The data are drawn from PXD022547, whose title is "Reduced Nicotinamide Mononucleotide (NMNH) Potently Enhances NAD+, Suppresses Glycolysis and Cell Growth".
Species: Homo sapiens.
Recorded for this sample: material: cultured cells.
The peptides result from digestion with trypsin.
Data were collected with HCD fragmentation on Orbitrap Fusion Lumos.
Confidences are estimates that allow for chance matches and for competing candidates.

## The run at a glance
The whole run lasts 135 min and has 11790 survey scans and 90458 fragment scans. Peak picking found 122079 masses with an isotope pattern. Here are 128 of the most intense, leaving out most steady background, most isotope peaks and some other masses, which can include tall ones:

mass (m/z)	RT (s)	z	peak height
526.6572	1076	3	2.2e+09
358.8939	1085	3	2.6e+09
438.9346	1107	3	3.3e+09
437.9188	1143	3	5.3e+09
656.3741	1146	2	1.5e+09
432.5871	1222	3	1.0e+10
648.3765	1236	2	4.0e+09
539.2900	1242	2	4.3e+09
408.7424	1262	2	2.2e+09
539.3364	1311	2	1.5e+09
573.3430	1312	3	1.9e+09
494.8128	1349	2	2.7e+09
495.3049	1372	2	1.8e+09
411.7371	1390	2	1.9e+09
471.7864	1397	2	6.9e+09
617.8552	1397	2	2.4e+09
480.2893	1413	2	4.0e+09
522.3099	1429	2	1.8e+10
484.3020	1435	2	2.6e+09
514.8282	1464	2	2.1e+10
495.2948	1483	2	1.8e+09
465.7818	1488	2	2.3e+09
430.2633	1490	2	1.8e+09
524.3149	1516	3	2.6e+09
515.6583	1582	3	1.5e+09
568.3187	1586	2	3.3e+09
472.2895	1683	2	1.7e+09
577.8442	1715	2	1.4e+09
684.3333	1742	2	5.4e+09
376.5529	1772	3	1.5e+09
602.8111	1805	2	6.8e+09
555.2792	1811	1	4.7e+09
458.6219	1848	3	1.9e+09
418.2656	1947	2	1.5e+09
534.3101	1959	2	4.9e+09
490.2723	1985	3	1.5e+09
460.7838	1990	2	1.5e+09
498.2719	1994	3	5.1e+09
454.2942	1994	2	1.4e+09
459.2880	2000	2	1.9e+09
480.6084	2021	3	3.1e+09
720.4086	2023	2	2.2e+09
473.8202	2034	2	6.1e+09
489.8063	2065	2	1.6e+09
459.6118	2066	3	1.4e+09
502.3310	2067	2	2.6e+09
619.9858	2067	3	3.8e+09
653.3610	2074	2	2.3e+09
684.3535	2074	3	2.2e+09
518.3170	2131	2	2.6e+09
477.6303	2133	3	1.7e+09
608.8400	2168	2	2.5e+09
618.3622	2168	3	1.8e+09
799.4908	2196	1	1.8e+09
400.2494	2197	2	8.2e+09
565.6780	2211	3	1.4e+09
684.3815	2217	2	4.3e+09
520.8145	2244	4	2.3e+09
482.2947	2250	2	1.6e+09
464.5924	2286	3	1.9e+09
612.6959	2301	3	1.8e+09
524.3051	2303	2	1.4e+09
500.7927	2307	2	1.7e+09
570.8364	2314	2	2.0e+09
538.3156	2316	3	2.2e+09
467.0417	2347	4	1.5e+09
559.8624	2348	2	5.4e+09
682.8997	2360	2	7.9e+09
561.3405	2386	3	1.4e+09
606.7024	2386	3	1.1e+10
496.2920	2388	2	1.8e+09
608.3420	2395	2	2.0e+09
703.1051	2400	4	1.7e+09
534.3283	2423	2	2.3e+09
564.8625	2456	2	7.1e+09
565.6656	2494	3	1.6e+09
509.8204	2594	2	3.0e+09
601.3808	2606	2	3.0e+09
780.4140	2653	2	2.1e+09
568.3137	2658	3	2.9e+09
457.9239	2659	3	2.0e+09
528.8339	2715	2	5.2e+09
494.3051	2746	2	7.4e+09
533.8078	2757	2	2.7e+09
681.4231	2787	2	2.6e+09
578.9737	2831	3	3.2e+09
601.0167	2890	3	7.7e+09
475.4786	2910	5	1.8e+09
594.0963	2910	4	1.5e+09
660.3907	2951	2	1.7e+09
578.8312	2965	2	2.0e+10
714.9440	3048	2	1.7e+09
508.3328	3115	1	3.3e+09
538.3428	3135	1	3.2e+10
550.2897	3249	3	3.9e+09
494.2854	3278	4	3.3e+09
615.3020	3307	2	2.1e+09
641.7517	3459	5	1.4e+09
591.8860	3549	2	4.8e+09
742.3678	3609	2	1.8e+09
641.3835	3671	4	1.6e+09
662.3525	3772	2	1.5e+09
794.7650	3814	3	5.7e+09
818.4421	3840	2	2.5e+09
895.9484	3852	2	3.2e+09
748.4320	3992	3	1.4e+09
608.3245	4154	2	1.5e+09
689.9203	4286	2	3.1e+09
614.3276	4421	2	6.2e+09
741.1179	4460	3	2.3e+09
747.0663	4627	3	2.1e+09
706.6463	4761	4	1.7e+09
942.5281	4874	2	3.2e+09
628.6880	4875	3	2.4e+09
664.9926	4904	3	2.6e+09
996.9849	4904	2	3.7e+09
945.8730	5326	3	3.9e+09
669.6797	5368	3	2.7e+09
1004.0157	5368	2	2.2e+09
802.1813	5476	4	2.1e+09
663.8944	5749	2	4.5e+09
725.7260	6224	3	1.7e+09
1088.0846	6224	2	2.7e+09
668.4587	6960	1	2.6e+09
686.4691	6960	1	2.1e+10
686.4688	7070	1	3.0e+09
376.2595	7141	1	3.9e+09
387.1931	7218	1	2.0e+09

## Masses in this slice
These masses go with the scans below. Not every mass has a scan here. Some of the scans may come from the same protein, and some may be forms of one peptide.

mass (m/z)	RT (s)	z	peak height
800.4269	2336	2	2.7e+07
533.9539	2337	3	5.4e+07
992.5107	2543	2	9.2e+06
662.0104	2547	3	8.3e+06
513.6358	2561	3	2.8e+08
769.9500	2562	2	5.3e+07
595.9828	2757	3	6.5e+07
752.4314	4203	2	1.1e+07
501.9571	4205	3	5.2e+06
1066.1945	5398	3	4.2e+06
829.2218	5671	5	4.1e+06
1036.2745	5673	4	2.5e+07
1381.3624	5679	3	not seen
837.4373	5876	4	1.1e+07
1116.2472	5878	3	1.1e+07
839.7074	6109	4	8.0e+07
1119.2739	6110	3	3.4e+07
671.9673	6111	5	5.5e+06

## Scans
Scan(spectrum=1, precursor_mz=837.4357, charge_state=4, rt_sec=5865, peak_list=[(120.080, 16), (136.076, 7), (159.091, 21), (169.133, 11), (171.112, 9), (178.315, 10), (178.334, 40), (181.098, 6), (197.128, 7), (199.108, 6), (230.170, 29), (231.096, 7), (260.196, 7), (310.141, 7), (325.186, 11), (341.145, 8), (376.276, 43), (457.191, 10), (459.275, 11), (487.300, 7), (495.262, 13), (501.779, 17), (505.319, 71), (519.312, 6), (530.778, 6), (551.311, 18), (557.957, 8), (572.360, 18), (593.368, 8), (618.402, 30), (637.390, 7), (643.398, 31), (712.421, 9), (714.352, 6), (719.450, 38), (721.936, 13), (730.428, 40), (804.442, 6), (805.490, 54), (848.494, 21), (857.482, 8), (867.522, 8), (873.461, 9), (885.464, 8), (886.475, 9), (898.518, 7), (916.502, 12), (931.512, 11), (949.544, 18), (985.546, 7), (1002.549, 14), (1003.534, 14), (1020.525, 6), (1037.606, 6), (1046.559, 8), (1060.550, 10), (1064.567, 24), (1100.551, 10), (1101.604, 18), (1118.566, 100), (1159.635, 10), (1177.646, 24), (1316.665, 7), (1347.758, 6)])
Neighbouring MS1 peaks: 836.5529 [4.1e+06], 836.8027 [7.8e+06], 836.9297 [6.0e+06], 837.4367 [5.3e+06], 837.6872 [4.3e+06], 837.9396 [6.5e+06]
Peak labels: y1 at 376.276, y2 at 505.319, y3 at 618.402, y4 at 719.450, y5 at 848.494, y6 at 949.544, y7 at 1064.567, y8 at 1177.646, y10 at 1347.758, b2 at 459.275, b3 at 572.360, b4 at 643.398, b5 at 730.428, b6 at 916.502, b7 at 1003.534, b8 at 1118.566, b10 at 1316.665, y7-H2O at 1046.559, y8-H2O at 1159.635, b5-H2O at 712.421, b8-H2O at 1100.551, int PV-CO at 169.133, int VA at 171.112, int PT-H2O at 181.098, int PV at 197.128, int PT at 199.108, int TE at 231.096, int GPVA at 325.186, int PTEE at 457.191, W immonium at 159.091, whole tag at 230.170
Candidate: [+229.1629]-TQLASWSDPTEETGPVAGILDTETLEK[+229.1629] (confidence 99%)
Source protein: Plectin (PLEC, Q15149)

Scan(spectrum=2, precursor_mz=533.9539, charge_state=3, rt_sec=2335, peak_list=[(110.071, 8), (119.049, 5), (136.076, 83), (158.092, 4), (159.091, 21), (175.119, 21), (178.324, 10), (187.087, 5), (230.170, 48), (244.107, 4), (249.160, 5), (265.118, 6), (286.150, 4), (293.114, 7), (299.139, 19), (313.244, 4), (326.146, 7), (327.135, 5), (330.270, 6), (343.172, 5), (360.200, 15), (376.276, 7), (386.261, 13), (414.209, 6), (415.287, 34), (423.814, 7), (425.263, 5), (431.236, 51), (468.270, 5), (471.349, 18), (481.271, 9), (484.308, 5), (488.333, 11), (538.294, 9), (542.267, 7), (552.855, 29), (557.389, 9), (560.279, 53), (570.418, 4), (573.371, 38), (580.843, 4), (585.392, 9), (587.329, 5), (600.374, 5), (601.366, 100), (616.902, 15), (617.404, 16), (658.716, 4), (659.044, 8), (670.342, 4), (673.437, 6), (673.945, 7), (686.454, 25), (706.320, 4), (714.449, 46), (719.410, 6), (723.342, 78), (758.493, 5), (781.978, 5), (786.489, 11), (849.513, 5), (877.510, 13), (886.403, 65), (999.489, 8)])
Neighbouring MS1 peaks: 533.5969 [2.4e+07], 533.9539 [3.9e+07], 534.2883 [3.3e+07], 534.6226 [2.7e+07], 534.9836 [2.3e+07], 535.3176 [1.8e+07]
Peak labels: y1 at 175.119, y3 at 360.200, y4 at 431.236, y5 at 560.279, y6 at 723.342, y7 at 886.403, y8 at 999.489, b2 at 415.287, b3 at 601.366, b4 at 714.449, b5 at 877.510, y1-NH3 at 158.092, y2-NH3 at 286.150, y3-NH3 at 343.172, y4-NH3 at 414.209, y5-H2O at 542.267, y6-NH3 at 706.320, a1 at 330.270, a3 at 573.371, a4 at 686.454, a5 at 849.513, int GW at 244.107, int YE-CO at 265.118, int YE at 293.114, int YY-CO at 299.139, int YY at 327.135, Y immonium at 136.076, W immonium at 159.091, whole tag at 230.170
Candidate: K[+229.1629]GWLYYEAGQR (confidence 95%)
Source protein: Plectin (PLEC, Q15149)

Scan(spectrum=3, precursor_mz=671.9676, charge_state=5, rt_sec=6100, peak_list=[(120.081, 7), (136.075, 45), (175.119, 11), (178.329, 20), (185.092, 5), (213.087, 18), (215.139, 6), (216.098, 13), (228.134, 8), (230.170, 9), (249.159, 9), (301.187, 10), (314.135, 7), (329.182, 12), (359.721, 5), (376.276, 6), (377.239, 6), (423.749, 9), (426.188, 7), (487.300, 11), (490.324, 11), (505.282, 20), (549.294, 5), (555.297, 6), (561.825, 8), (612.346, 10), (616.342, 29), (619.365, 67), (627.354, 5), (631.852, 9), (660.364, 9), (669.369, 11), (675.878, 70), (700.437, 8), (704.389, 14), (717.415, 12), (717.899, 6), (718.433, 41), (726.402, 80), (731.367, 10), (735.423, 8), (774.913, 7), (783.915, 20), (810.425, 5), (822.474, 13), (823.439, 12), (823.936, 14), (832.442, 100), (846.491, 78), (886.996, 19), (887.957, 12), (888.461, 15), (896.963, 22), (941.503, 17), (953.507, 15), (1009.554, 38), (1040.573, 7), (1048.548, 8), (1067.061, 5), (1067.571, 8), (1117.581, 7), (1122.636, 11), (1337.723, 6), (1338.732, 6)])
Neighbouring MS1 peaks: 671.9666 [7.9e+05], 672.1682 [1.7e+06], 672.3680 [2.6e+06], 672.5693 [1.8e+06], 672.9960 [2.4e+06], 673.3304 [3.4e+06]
Peak labels: y1 at 175.119, y4 at 487.300, y5 at 616.342, y6 at 731.367, y8 at 941.503, y9 at 1040.573, y11++ at 627.354, y12++ at 675.878, y13++ at 726.402, y14++ at 783.915, y15++ at 832.442, y15+++ at 555.297, y16++ at 896.963, y17++ at 953.507, y20++ at 1067.061, b1 at 377.239, b2 at 490.324, b3 at 619.365, b4 at 718.433, b5 at 846.491, b6 at 1009.554, b7 at 1122.636, b10 at 1337.723, y14-H2O++ at 774.913, y15-H2O++ at 823.439, y15-NH3++ at 823.936, y16-H2O++ at 887.957, int PD-CO at 185.092, int PD at 213.087, int LT at 215.139, int TGG at 216.098, int VQ at 228.134, int PDT at 314.135, int LTGG at 329.182, F immonium at 120.081, Y immonium at 136.075, whole tag at 230.170, y16-H2O++ iso1 at 888.461, y20++ iso1 at 1067.571, b10 iso1 at 1338.732
Candidate: [+229.1629]-FLEVQYLTGGLIEPDTPGRVPLDEALQR (confidence 99%)
Source protein: Plectin (PLEC, Q15149)

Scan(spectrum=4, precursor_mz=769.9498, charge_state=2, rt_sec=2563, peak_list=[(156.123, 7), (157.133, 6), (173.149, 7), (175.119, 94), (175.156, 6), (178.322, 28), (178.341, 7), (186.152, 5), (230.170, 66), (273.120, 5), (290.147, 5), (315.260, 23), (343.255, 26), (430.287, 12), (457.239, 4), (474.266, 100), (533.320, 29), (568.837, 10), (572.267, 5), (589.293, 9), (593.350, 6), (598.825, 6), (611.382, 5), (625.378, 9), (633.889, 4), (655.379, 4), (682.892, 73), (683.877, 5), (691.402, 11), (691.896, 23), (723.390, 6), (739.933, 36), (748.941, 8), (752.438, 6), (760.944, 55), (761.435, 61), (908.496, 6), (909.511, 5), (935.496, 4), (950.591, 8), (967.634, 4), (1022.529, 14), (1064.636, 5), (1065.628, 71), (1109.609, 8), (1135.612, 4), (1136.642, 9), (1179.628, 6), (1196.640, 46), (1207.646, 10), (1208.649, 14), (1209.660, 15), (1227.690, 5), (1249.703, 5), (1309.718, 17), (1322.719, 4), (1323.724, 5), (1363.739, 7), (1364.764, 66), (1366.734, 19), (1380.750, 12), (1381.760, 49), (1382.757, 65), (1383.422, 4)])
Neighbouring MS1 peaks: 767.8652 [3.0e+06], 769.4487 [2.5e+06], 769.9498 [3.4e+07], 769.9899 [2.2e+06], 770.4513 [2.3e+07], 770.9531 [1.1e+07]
Peak labels: y1 at 175.119, y2 at 290.147, y4 at 474.266, y5 at 589.293, y7 at 1109.609, y8 at 1196.640, y8++ at 598.825, b1 at 343.255, b2 at 430.287, b3 at 593.350, b4 at 950.591, b5 at 1065.628, b5++ at 533.320, b6++ at 568.837, b7++ at 625.378, b8 at 1364.764, b8++ at 682.892, y2-NH3 at 273.120, y4-NH3 at 457.239, y5-NH3 at 572.267, y8-NH3 at 1179.628, a1 at 315.260, prec-H2O++ at 760.944, prec-NH3++ at 761.435, int SYK[+229.1629]D at 723.390, whole tag at 230.170
Candidate: [+229.1629]-ISYK[+229.1629]DALDR (confidence 99%)
Source protein: Plectin (PLEC, Q15149)

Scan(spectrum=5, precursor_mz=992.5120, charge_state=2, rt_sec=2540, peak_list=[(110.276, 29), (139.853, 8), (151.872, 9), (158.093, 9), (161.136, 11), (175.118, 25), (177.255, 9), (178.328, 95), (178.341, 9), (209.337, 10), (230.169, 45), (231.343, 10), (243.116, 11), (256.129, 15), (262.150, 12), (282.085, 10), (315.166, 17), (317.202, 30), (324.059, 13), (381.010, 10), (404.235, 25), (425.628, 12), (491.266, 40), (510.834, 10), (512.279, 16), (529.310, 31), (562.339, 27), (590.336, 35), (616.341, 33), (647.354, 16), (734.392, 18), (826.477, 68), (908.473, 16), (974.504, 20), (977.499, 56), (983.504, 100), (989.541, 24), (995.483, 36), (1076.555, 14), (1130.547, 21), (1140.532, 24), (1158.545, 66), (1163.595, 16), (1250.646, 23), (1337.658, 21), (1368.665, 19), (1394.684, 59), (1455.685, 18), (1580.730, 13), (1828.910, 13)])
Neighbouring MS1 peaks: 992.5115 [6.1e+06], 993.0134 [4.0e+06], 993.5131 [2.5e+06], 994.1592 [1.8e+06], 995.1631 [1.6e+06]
Peak labels: y1 at 175.118, y2 at 262.150, y5 at 529.310, y6 at 616.341, y8 at 826.477, y9 at 989.541, y10 at 1076.555, y11 at 1163.595, y12 at 1250.646, y13 at 1337.658, y14 at 1394.684, b1 at 317.202, b2 at 404.235, b3 at 491.266, b4 at 590.336, b5 at 647.354, b6 at 734.392, b9 at 995.483, b10 at 1158.545, b12 at 1368.665, y1-NH3 at 158.093, y5-NH3 at 512.279, b10-H2O at 1140.532, a4 at 562.339, a10 at 1130.547, prec-H2O++ at 983.504, int SPA at 256.129, whole tag at 230.169
Candidate: [+229.1629]-SSSVGSSSSYPISPAVSR (confidence 99%)
Source protein: Plectin (PLEC, Q15149)

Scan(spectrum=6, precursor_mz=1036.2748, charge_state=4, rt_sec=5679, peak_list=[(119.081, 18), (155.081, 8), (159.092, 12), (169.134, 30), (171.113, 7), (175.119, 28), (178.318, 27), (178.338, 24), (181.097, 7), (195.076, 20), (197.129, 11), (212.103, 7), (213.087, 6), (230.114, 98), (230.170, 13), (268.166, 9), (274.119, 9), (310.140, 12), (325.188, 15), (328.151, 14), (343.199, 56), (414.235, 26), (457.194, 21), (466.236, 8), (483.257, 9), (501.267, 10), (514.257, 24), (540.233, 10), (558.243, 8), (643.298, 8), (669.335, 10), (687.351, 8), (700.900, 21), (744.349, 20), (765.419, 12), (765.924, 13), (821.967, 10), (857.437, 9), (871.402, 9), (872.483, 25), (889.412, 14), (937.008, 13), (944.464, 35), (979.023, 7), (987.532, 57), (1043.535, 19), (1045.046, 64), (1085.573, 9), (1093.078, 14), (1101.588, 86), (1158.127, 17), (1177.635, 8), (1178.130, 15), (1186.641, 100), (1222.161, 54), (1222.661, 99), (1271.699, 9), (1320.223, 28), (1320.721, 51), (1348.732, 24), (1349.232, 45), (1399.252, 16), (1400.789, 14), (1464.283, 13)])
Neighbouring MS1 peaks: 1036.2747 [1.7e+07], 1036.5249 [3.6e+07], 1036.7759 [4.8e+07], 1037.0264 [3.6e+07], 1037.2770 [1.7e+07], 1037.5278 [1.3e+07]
Peak labels: y1 at 175.119, y4 at 514.257, y5 at 643.298, y6 at 744.349, y7 at 857.437, y8 at 944.464, y9 at 1043.535, y10 at 1400.789, y10++ at 700.900, y11++ at 765.419, y12++ at 821.967, y13++ at 872.483, y14++ at 937.008, y15++ at 987.532, y16++ at 1045.046, y17++ at 1101.588, y18++ at 1158.127, y19++ at 1186.641, y20++ at 1222.161, y21++ at 1271.699, y22++ at 1320.223, y23++ at 1348.732, y24++ at 1399.252, b2 at 230.114, b3 at 343.199, b4 at 414.235, b5 at 501.267, b6 at 687.351, b8 at 889.412, y15-NH3++ at 979.023, y17-NH3++ at 1093.078, y19-H2O++ at 1177.635, y19-NH3++ at 1178.130, b2-H2O at 212.103, b2-NH3 at 213.087, b3-H2O at 325.188, b5-H2O at 483.257, b6-H2O at 669.335, b8-H2O at 871.402, int GP at 155.081, int PV-CO at 169.134, int VA at 171.113, int PV at 197.129, int PVA at 268.166, int SW at 274.119, int PTE-H2O at 310.140, int PTE at 328.151, int PTEE at 457.194, int PTEET at 558.243, W immonium at 159.092, whole tag at 230.170, y11++ iso1 at 765.924, y20++ iso1 at 1222.661, y22++ iso1 at 1320.721, y23++ iso1 at 1349.232
Candidate: TQLASWSDPTEETGPVAGILDTETLEK[+229.1629]VSITEAMHR (confidence 99%)
Source protein: Plectin (PLEC, Q15149)

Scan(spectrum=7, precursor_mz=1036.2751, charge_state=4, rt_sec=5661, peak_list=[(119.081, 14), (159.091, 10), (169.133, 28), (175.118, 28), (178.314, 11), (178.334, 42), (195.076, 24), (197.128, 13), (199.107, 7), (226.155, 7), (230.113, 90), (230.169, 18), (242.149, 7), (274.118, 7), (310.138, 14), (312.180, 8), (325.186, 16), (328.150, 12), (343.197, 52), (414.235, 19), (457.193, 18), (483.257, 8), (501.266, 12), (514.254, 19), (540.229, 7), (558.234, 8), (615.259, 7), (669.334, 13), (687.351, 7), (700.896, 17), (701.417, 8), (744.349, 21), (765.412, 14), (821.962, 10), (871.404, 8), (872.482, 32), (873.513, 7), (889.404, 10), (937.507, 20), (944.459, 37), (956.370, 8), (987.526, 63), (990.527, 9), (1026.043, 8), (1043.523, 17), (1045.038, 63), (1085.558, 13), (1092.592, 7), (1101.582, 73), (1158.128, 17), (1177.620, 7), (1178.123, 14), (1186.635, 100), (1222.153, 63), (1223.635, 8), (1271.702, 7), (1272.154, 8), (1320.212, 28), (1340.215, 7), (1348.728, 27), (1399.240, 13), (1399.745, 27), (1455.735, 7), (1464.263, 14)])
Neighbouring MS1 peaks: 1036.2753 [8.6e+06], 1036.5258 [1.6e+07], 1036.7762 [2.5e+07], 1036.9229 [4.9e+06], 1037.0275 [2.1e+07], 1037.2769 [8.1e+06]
The same precursor as scan 6 and at about the same time. Shared peaks include that scan's y17++, y18++, y19++, y20++, y21++, y22++, y23++ and y24++.
Peak labels: y1 at 175.118, y2 at 312.180, y4 at 514.254, y6 at 744.349, y8 at 944.459, y9 at 1043.523, y10++ at 700.896, y11++ at 765.412, y12++ at 821.962, y13++ at 872.482, y15++ at 987.526, y16++ at 1045.038, y17++ at 1101.582, y18++ at 1158.128, y19++ at 1186.635, y20++ at 1222.153, y21++ at 1271.702, y22++ at 1320.212, y23++ at 1348.728, y24++ at 1399.240, b2 at 230.113, b3 at 343.197, b4 at 414.235, b5 at 501.266, b6 at 687.351, b8 at 889.404, y19-H2O++ at 1177.620, y19-NH3++ at 1178.123, y23-NH3++ at 1340.215, b3-H2O at 325.186, b5-H2O at 483.257, b6-H2O at 669.334, int PV-CO at 169.133, int PV at 197.128, int PT at 199.107, int QL at 242.149, int SW at 274.118, int PTE-H2O at 310.138, int PTE at 328.150, int PTEE at 457.193, int PTEETG at 615.259, W immonium at 159.091, whole tag at 230.169, y24++ iso1 at 1399.745
Candidate: TQLASWSDPTEETGPVAGILDTETLEK[+229.1629]VSITEAMHR (confidence 99%)
Source protein: Plectin (PLEC, Q15149)

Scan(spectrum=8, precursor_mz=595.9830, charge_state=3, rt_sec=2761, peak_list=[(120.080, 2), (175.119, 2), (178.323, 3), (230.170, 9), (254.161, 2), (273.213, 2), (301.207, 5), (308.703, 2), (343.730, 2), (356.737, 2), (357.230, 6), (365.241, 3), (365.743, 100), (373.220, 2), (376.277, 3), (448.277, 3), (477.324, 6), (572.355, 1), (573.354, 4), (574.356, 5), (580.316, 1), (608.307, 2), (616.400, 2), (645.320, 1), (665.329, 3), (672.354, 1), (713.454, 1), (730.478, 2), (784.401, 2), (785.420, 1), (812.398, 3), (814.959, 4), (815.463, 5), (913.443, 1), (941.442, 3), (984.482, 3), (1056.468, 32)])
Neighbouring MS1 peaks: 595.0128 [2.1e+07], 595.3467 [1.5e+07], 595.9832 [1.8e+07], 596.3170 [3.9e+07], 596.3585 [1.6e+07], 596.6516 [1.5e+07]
Peak labels: y1 at 376.277, y2 at 477.324, y4 at 730.478, y4++ at 365.743, b1 at 301.207, b2 at 448.277, b3 at 608.307, b4 at 665.329, b5 at 812.398, b6 at 941.442, b7 at 1056.468, y3-NH3 at 616.400, y3-NH3++ at 308.703, y4-NH3 at 713.454, y4-H2O++ at 356.737, y4-NH3++ at 357.230, a1 at 273.213, a3 at 580.316, a5 at 784.401, a6 at 913.443, int PR at 254.161, F immonium at 120.080, whole tag at 230.170
Candidate: [+229.1629]-AFC[+57.0215]GFEDPRTK[+229.1629] (confidence 99%)
Source protein: Plectin (PLEC, Q15149)

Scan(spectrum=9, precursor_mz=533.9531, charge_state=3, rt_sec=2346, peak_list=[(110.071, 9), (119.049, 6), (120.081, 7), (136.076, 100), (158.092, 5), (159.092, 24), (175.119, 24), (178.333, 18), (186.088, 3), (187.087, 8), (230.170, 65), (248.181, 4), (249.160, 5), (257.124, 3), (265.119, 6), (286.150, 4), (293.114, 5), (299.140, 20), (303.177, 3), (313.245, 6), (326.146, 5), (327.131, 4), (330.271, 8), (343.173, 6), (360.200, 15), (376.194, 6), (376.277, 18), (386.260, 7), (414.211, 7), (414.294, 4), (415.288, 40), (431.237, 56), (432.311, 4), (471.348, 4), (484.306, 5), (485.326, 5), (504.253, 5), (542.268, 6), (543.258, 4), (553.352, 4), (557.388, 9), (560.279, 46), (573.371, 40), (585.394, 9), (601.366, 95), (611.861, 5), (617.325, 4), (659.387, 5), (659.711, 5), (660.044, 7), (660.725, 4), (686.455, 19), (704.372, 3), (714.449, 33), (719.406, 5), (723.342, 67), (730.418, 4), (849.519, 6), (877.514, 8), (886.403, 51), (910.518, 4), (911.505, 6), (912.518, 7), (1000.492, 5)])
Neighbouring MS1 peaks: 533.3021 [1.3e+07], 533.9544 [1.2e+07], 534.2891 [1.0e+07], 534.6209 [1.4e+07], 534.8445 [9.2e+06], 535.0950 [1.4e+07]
The same precursor as scan 2 and at about the same time. Shared peaks include scan 2's b4, b5, y1, y3, y4, y5, y6 and y7.
Peak labels: y1 at 175.119, y2 at 303.177, y3 at 360.200, y4 at 431.237, y5 at 560.279, y6 at 723.342, y7 at 886.403, b2 at 415.288, b3 at 601.366, b4 at 714.449, b5 at 877.514, y1-NH3 at 158.092, y2-NH3 at 286.150, y3-NH3 at 343.173, y4-NH3 at 414.211, y5-H2O at 542.268, b10-H2O++ at 704.372, a1 at 330.271, a3 at 573.371, a4 at 686.455, a5 at 849.519, int GQ at 186.088, int AGQ at 257.124, int YE-CO at 265.119, int YE at 293.114, Y immonium at 136.076, W immonium at 159.092, whole tag at 230.170
Candidate: K[+229.1629]GWLYYEAGQR (confidence 98%)
Source protein: Plectin (PLEC, Q15149)

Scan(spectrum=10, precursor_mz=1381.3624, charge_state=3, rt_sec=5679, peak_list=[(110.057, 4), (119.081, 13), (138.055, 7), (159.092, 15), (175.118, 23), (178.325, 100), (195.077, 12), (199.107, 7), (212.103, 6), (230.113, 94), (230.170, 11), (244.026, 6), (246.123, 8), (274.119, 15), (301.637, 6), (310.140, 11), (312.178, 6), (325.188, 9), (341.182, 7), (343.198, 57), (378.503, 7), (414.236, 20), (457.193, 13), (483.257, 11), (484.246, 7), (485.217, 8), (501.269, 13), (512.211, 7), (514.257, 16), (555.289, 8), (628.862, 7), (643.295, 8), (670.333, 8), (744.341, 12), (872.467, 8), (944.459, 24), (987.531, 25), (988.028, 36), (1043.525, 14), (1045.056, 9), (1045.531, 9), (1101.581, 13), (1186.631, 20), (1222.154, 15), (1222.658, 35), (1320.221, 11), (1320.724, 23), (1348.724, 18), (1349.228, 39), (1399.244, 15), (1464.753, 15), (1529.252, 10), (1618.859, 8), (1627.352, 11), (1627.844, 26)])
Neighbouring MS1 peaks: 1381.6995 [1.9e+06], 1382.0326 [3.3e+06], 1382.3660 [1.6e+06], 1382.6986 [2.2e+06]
Same neutral mass as scan 6, in a different charge state and at about the same time. Shared peaks include scan 6's y15++, y16++, y17++, y19++, y20++, y22++, y23++ and y24++.
Peak labels: y1 at 175.118, y2 at 312.178, y4 at 514.257, y5 at 643.295, y6 at 744.341, y8 at 944.459, y9 at 1043.525, y15++ at 987.531, y16++ at 1045.056, y17++ at 1101.581, y19++ at 1186.631, y20++ at 1222.154, y22++ at 1320.221, y23++ at 1348.724, y24++ at 1399.244, y28++ at 1627.352, b2 at 230.113, b3 at 343.198, b4 at 414.236, b5 at 501.269, y28-NH3++ at 1618.859, b2-H2O at 212.103, b3-H2O at 325.188, b5-H2O at 483.257, b5-NH3 at 484.246, b6-NH3 at 670.333, int PT at 199.107, int SW-CO at 246.123, int SW at 274.119, int PTEE at 457.193, W immonium at 159.092, whole tag at 230.170, y15++ iso1 at 988.028, y20++ iso1 at 1222.658, y22++ iso1 at 1320.724, y23++ iso1 at 1349.228, y28++ iso1 at 1627.844
Candidate: TQLASWSDPTEETGPVAGILDTETLEK[+229.1629]VSITEAMHR (confidence 99%)
Source protein: Plectin (PLEC, Q15149)

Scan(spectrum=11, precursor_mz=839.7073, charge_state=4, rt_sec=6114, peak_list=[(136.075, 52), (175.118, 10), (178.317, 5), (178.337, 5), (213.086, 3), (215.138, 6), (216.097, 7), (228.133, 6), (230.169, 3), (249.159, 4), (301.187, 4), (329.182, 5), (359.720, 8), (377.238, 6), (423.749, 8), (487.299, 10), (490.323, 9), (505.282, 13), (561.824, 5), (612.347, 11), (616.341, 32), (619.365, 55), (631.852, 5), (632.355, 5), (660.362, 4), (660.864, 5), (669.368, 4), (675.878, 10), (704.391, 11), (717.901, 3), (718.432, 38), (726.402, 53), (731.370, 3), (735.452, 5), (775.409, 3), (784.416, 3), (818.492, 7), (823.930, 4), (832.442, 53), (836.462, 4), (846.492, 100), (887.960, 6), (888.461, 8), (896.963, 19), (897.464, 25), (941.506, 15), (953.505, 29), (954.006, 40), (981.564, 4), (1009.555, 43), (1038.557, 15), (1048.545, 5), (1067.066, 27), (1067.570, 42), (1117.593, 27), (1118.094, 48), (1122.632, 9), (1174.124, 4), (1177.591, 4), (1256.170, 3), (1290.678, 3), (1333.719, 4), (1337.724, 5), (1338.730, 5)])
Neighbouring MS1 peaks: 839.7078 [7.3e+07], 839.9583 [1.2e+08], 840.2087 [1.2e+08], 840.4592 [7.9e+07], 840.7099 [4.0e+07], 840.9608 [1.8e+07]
The same neutral mass as scan 3, at another charge and at about the same time. The peaks in common include scan 3's y6, y8, y12++, y13++, y15++, y16++, y17++ and y20++.
Peak labels: y1 at 175.118, y4 at 487.299, y5 at 616.341, y6 at 731.370, y8 at 941.506, y12++ at 675.878, y13++ at 726.402, y15++ at 832.442, y16++ at 896.963, y17++ at 953.505, y19++ at 1038.557, y20++ at 1067.066, y21++ at 1117.593, y22++ at 1174.124, b1 at 377.238, b2 at 490.323, b3 at 619.365, b4 at 718.432, b5 at 846.492, b6 at 1009.555, b7 at 1122.632, b10 at 1337.724, y12-NH3 at 1333.719, y14-NH3++ at 775.409, y15-NH3++ at 823.930, y16-H2O++ at 887.960, a5 at 818.492, a6 at 981.564, int PD at 213.086, int LT at 215.138, int TGG at 216.097, int VQ at 228.133, int LTGG at 329.182, Y immonium at 136.075, whole tag at 230.169, y16-H2O++ iso1 at 888.461, y16++ iso1 at 897.464, y17++ iso1 at 954.006, y20++ iso1 at 1067.570, y21++ iso1 at 1118.094, b10 iso1 at 1338.730
Candidate: [+229.1629]-FLEVQYLTGGLIEPDTPGRVPLDEALQR (confidence 99%)
Source protein: Plectin (PLEC, Q15149)

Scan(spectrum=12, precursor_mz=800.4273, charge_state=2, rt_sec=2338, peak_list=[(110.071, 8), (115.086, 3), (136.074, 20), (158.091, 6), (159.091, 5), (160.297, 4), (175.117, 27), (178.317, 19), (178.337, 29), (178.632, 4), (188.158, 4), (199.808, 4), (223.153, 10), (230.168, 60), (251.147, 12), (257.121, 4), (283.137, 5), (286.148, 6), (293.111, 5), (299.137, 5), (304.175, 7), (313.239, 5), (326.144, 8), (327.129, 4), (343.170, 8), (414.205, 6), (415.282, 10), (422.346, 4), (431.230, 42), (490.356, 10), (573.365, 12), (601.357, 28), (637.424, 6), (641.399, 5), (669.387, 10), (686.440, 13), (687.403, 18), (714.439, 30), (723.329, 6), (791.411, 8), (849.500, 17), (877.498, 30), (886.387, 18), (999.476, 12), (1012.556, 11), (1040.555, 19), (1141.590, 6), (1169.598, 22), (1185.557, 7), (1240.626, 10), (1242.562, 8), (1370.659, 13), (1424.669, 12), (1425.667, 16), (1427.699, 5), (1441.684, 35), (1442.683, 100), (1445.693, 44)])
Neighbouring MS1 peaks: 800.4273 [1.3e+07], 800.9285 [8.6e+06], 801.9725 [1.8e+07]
Peak labels: y1 at 175.117, y4 at 431.230, y6 at 723.329, y7 at 886.387, y8 at 999.476, y9 at 1185.557, y10 at 1242.562, b2 at 415.282, b3 at 601.357, b4 at 714.439, b5 at 877.498, b6 at 1040.555, b7 at 1169.598, b8 at 1240.626, y1-NH3 at 158.091, y2-NH3 at 286.148, y3-NH3 at 343.170, y4-NH3 at 414.205, a3 at 573.365, a5 at 849.500, prec-H2O++ at 791.411, int AGQ at 257.121, Y immonium at 136.074, W immonium at 159.091, whole tag at 230.168
Candidate: [+229.1629]-KGWLYYEAGQR (confidence 45%) or K[+229.1629]GWLYYEAGQR (confidence 40%)
These differ only in where the modification sits.
Source protein: Plectin (PLEC, Q15149)

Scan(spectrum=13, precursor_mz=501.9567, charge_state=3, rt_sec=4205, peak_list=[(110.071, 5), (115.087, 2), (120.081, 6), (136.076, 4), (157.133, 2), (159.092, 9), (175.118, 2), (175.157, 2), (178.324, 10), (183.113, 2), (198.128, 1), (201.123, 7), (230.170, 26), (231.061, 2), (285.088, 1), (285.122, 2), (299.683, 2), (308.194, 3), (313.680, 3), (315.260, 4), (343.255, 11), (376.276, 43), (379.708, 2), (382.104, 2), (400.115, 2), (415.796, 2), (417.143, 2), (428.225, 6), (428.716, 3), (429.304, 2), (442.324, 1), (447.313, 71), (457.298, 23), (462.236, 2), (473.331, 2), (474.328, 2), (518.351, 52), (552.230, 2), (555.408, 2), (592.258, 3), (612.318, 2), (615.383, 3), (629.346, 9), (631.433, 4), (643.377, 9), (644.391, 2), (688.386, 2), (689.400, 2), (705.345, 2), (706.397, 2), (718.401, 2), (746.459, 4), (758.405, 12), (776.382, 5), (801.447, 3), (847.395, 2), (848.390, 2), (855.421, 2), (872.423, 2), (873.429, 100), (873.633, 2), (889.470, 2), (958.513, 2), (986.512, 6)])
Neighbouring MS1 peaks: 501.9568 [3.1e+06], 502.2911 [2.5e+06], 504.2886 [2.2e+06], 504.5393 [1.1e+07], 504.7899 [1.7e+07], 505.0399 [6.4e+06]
Peak labels: y1 at 376.276, y2 at 447.313, y3 at 518.351, y4 at 631.433, y5 at 746.459, b1 at 343.255, b2 at 457.298, b3 at 643.377, b4 at 758.405, b5 at 873.429, b6 at 986.512, b5-H2O at 855.421, a1 at 315.260, a2 at 429.304, a3 at 615.383, int DD at 231.061, int WDD at 417.143, W immonium at 159.092, whole tag at 230.170
Candidate: [+229.1629]-INWDDLAAK[+229.1629] (confidence 99%)
Source protein: Ribosomal protein S6 kinase alpha-5 (RPS6KA5, O75582)

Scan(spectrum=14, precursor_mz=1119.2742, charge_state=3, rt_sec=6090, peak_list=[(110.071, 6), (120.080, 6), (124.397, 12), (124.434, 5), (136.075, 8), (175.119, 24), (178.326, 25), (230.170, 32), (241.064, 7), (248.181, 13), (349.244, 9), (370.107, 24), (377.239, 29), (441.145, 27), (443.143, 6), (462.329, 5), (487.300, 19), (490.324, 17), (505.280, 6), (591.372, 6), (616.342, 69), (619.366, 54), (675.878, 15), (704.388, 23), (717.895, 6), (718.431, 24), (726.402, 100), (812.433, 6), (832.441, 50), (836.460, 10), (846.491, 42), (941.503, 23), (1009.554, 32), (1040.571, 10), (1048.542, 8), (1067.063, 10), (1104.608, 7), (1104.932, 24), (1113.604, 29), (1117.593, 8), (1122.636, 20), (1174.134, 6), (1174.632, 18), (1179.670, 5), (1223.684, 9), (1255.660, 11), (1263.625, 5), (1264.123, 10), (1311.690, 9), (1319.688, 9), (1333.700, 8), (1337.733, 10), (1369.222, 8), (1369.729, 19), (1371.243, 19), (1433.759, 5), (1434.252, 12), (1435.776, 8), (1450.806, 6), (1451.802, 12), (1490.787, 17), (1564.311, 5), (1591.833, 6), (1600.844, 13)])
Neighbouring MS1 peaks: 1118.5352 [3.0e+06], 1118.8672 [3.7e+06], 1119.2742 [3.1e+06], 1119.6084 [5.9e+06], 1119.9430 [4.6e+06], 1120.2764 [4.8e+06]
The same neutral mass as scan 11, in a different charge state and at about the same time. The peaks in common include scan 11's y5, y8, y12++, y13++, y15++, y20++, y21++ and y22++.
Peak labels: y1 at 175.119, y4 at 487.300, y5 at 616.342, y8 at 941.503, y9 at 1040.571, y12++ at 675.878, y13 at 1451.802, y13++ at 726.402, y15++ at 832.441, y20++ at 1067.063, y21++ at 1117.593, y22++ at 1174.134, y23++ at 1255.660, y24++ at 1319.688, y25++ at 1369.222, y26++ at 1433.759, b1 at 377.239, b2 at 490.324, b3 at 619.366, b4 at 718.431, b5 at 846.491, b6 at 1009.554, b7 at 1122.636, b8 at 1223.684, b10 at 1337.733, b11 at 1450.806, y13-NH3++ at 717.895, a1 at 349.244, a2 at 462.329, a3 at 591.372, prec-NH3+++ at 1113.604, F immonium at 120.080, Y immonium at 136.075, whole tag at 230.170, y25++ iso1 at 1369.729, y26++ iso1 at 1434.252
Candidate: [+229.1629]-FLEVQYLTGGLIEPDTPGRVPLDEALQR (confidence 99%)
Source protein: Plectin (PLEC, Q15149)

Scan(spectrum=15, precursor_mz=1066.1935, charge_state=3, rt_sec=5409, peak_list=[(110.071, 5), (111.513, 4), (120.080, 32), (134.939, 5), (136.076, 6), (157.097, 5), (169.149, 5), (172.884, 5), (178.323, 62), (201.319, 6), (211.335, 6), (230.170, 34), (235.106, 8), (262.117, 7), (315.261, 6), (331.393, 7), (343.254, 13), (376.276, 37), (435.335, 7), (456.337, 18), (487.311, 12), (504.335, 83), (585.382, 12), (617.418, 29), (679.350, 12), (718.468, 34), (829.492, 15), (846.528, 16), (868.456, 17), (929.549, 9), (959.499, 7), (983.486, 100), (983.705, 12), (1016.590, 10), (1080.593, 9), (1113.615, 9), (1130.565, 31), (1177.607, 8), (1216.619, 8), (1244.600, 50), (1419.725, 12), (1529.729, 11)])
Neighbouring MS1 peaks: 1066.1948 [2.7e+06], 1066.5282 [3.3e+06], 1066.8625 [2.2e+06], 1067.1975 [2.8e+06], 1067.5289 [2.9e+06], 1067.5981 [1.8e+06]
Peak labels: none made
Candidate: no confident match

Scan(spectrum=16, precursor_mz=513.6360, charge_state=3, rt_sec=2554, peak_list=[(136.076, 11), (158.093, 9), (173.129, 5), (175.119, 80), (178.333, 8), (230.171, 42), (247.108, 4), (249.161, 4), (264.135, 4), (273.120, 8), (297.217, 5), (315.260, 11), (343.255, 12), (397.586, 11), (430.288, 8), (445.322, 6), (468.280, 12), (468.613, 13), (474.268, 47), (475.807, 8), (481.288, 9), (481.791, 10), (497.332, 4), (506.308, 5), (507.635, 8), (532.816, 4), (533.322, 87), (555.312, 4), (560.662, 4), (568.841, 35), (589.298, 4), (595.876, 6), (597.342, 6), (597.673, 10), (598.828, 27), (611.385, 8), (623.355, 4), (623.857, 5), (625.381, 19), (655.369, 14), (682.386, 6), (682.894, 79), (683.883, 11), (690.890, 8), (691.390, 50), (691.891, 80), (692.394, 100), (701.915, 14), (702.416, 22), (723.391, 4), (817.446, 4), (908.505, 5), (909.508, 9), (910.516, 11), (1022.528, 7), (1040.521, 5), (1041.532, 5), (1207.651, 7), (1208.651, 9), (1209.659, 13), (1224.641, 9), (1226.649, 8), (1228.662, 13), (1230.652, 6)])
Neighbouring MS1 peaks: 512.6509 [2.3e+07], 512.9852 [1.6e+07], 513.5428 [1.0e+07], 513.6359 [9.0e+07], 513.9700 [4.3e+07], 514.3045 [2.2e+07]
Same neutral mass as scan 4, in a different charge state and at about the same time. The peaks in common include that scan's b5++, b6++, b7++, b8++, y1, y4, y5 and y8++.
Peak labels: y1 at 175.119, y4 at 474.268, y5 at 589.298, y7++ at 555.312, y8++ at 598.828, b1 at 343.255, b2 at 430.288, b4++ at 475.807, b5++ at 533.322, b6++ at 568.841, b7++ at 625.381, b8++ at 682.894, y1-NH3 at 158.093, y2-NH3 at 273.120, a1 at 315.260, prec-H2O+++ at 507.635, int SYK[+229.1629]D at 723.391, Y immonium at 136.076, whole tag at 230.171
Candidate: [+229.1629]-ISYK[+229.1629]DALDR (confidence 99%)
Source protein: Plectin (PLEC, Q15149)

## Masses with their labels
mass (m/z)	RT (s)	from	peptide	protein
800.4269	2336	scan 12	[+229.1629]-KGWLYYEAGQR (site uncertain)	PLEC
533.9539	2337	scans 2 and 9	K[+229.1629]GWLYYEAGQR	PLEC
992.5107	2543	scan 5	[+229.1629]-SSSVGSSSSYPISPAVSR	PLEC
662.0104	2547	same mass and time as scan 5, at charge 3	[+229.1629]-SSSVGSSSSYPISPAVSR	PLEC
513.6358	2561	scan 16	[+229.1629]-ISYK[+229.1629]DALDR	PLEC
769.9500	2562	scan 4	[+229.1629]-ISYK[+229.1629]DALDR	PLEC
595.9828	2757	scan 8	[+229.1629]-AFC[+57.0215]GFEDPRTK[+229.1629]	PLEC
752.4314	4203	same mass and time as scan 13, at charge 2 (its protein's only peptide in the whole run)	[+229.1629]-INWDDLAAK[+229.1629]	RPS6KA5 (rests on one peptide)
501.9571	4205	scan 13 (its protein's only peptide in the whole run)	[+229.1629]-INWDDLAAK[+229.1629]	RPS6KA5 (rests on one peptide)
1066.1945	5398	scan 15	no label	-
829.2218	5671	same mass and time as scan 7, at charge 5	TQLASWSDPTEETGPVAGILDTETLEK[+229.1629]VSITEAMHR	PLEC
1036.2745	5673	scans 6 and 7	TQLASWSDPTEETGPVAGILDTETLEK[+229.1629]VSITEAMHR	PLEC
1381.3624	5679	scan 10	TQLASWSDPTEETGPVAGILDTETLEK[+229.1629]VSITEAMHR	PLEC
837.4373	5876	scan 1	[+229.1629]-TQLASWSDPTEETGPVAGILDTETLEK[+229.1629]	PLEC
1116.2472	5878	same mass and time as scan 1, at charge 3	[+229.1629]-TQLASWSDPTEETGPVAGILDTETLEK[+229.1629]	PLEC
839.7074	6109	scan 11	[+229.1629]-FLEVQYLTGGLIEPDTPGRVPLDEALQR	PLEC
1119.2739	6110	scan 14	[+229.1629]-FLEVQYLTGGLIEPDTPGRVPLDEALQR	PLEC
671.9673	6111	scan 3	[+229.1629]-FLEVQYLTGGLIEPDTPGRVPLDEALQR	PLEC

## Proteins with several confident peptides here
- Scans 1, 2, 3, 4, 5, 6, 7, 8, 9, 10, 11, 12, 14 and 16: 7 peptides of Plectin (PLEC, Q15149). These scans cover residues 4384-4437, 4492-4502, 4513-4551 and 4581-4589 of its 4684 residues.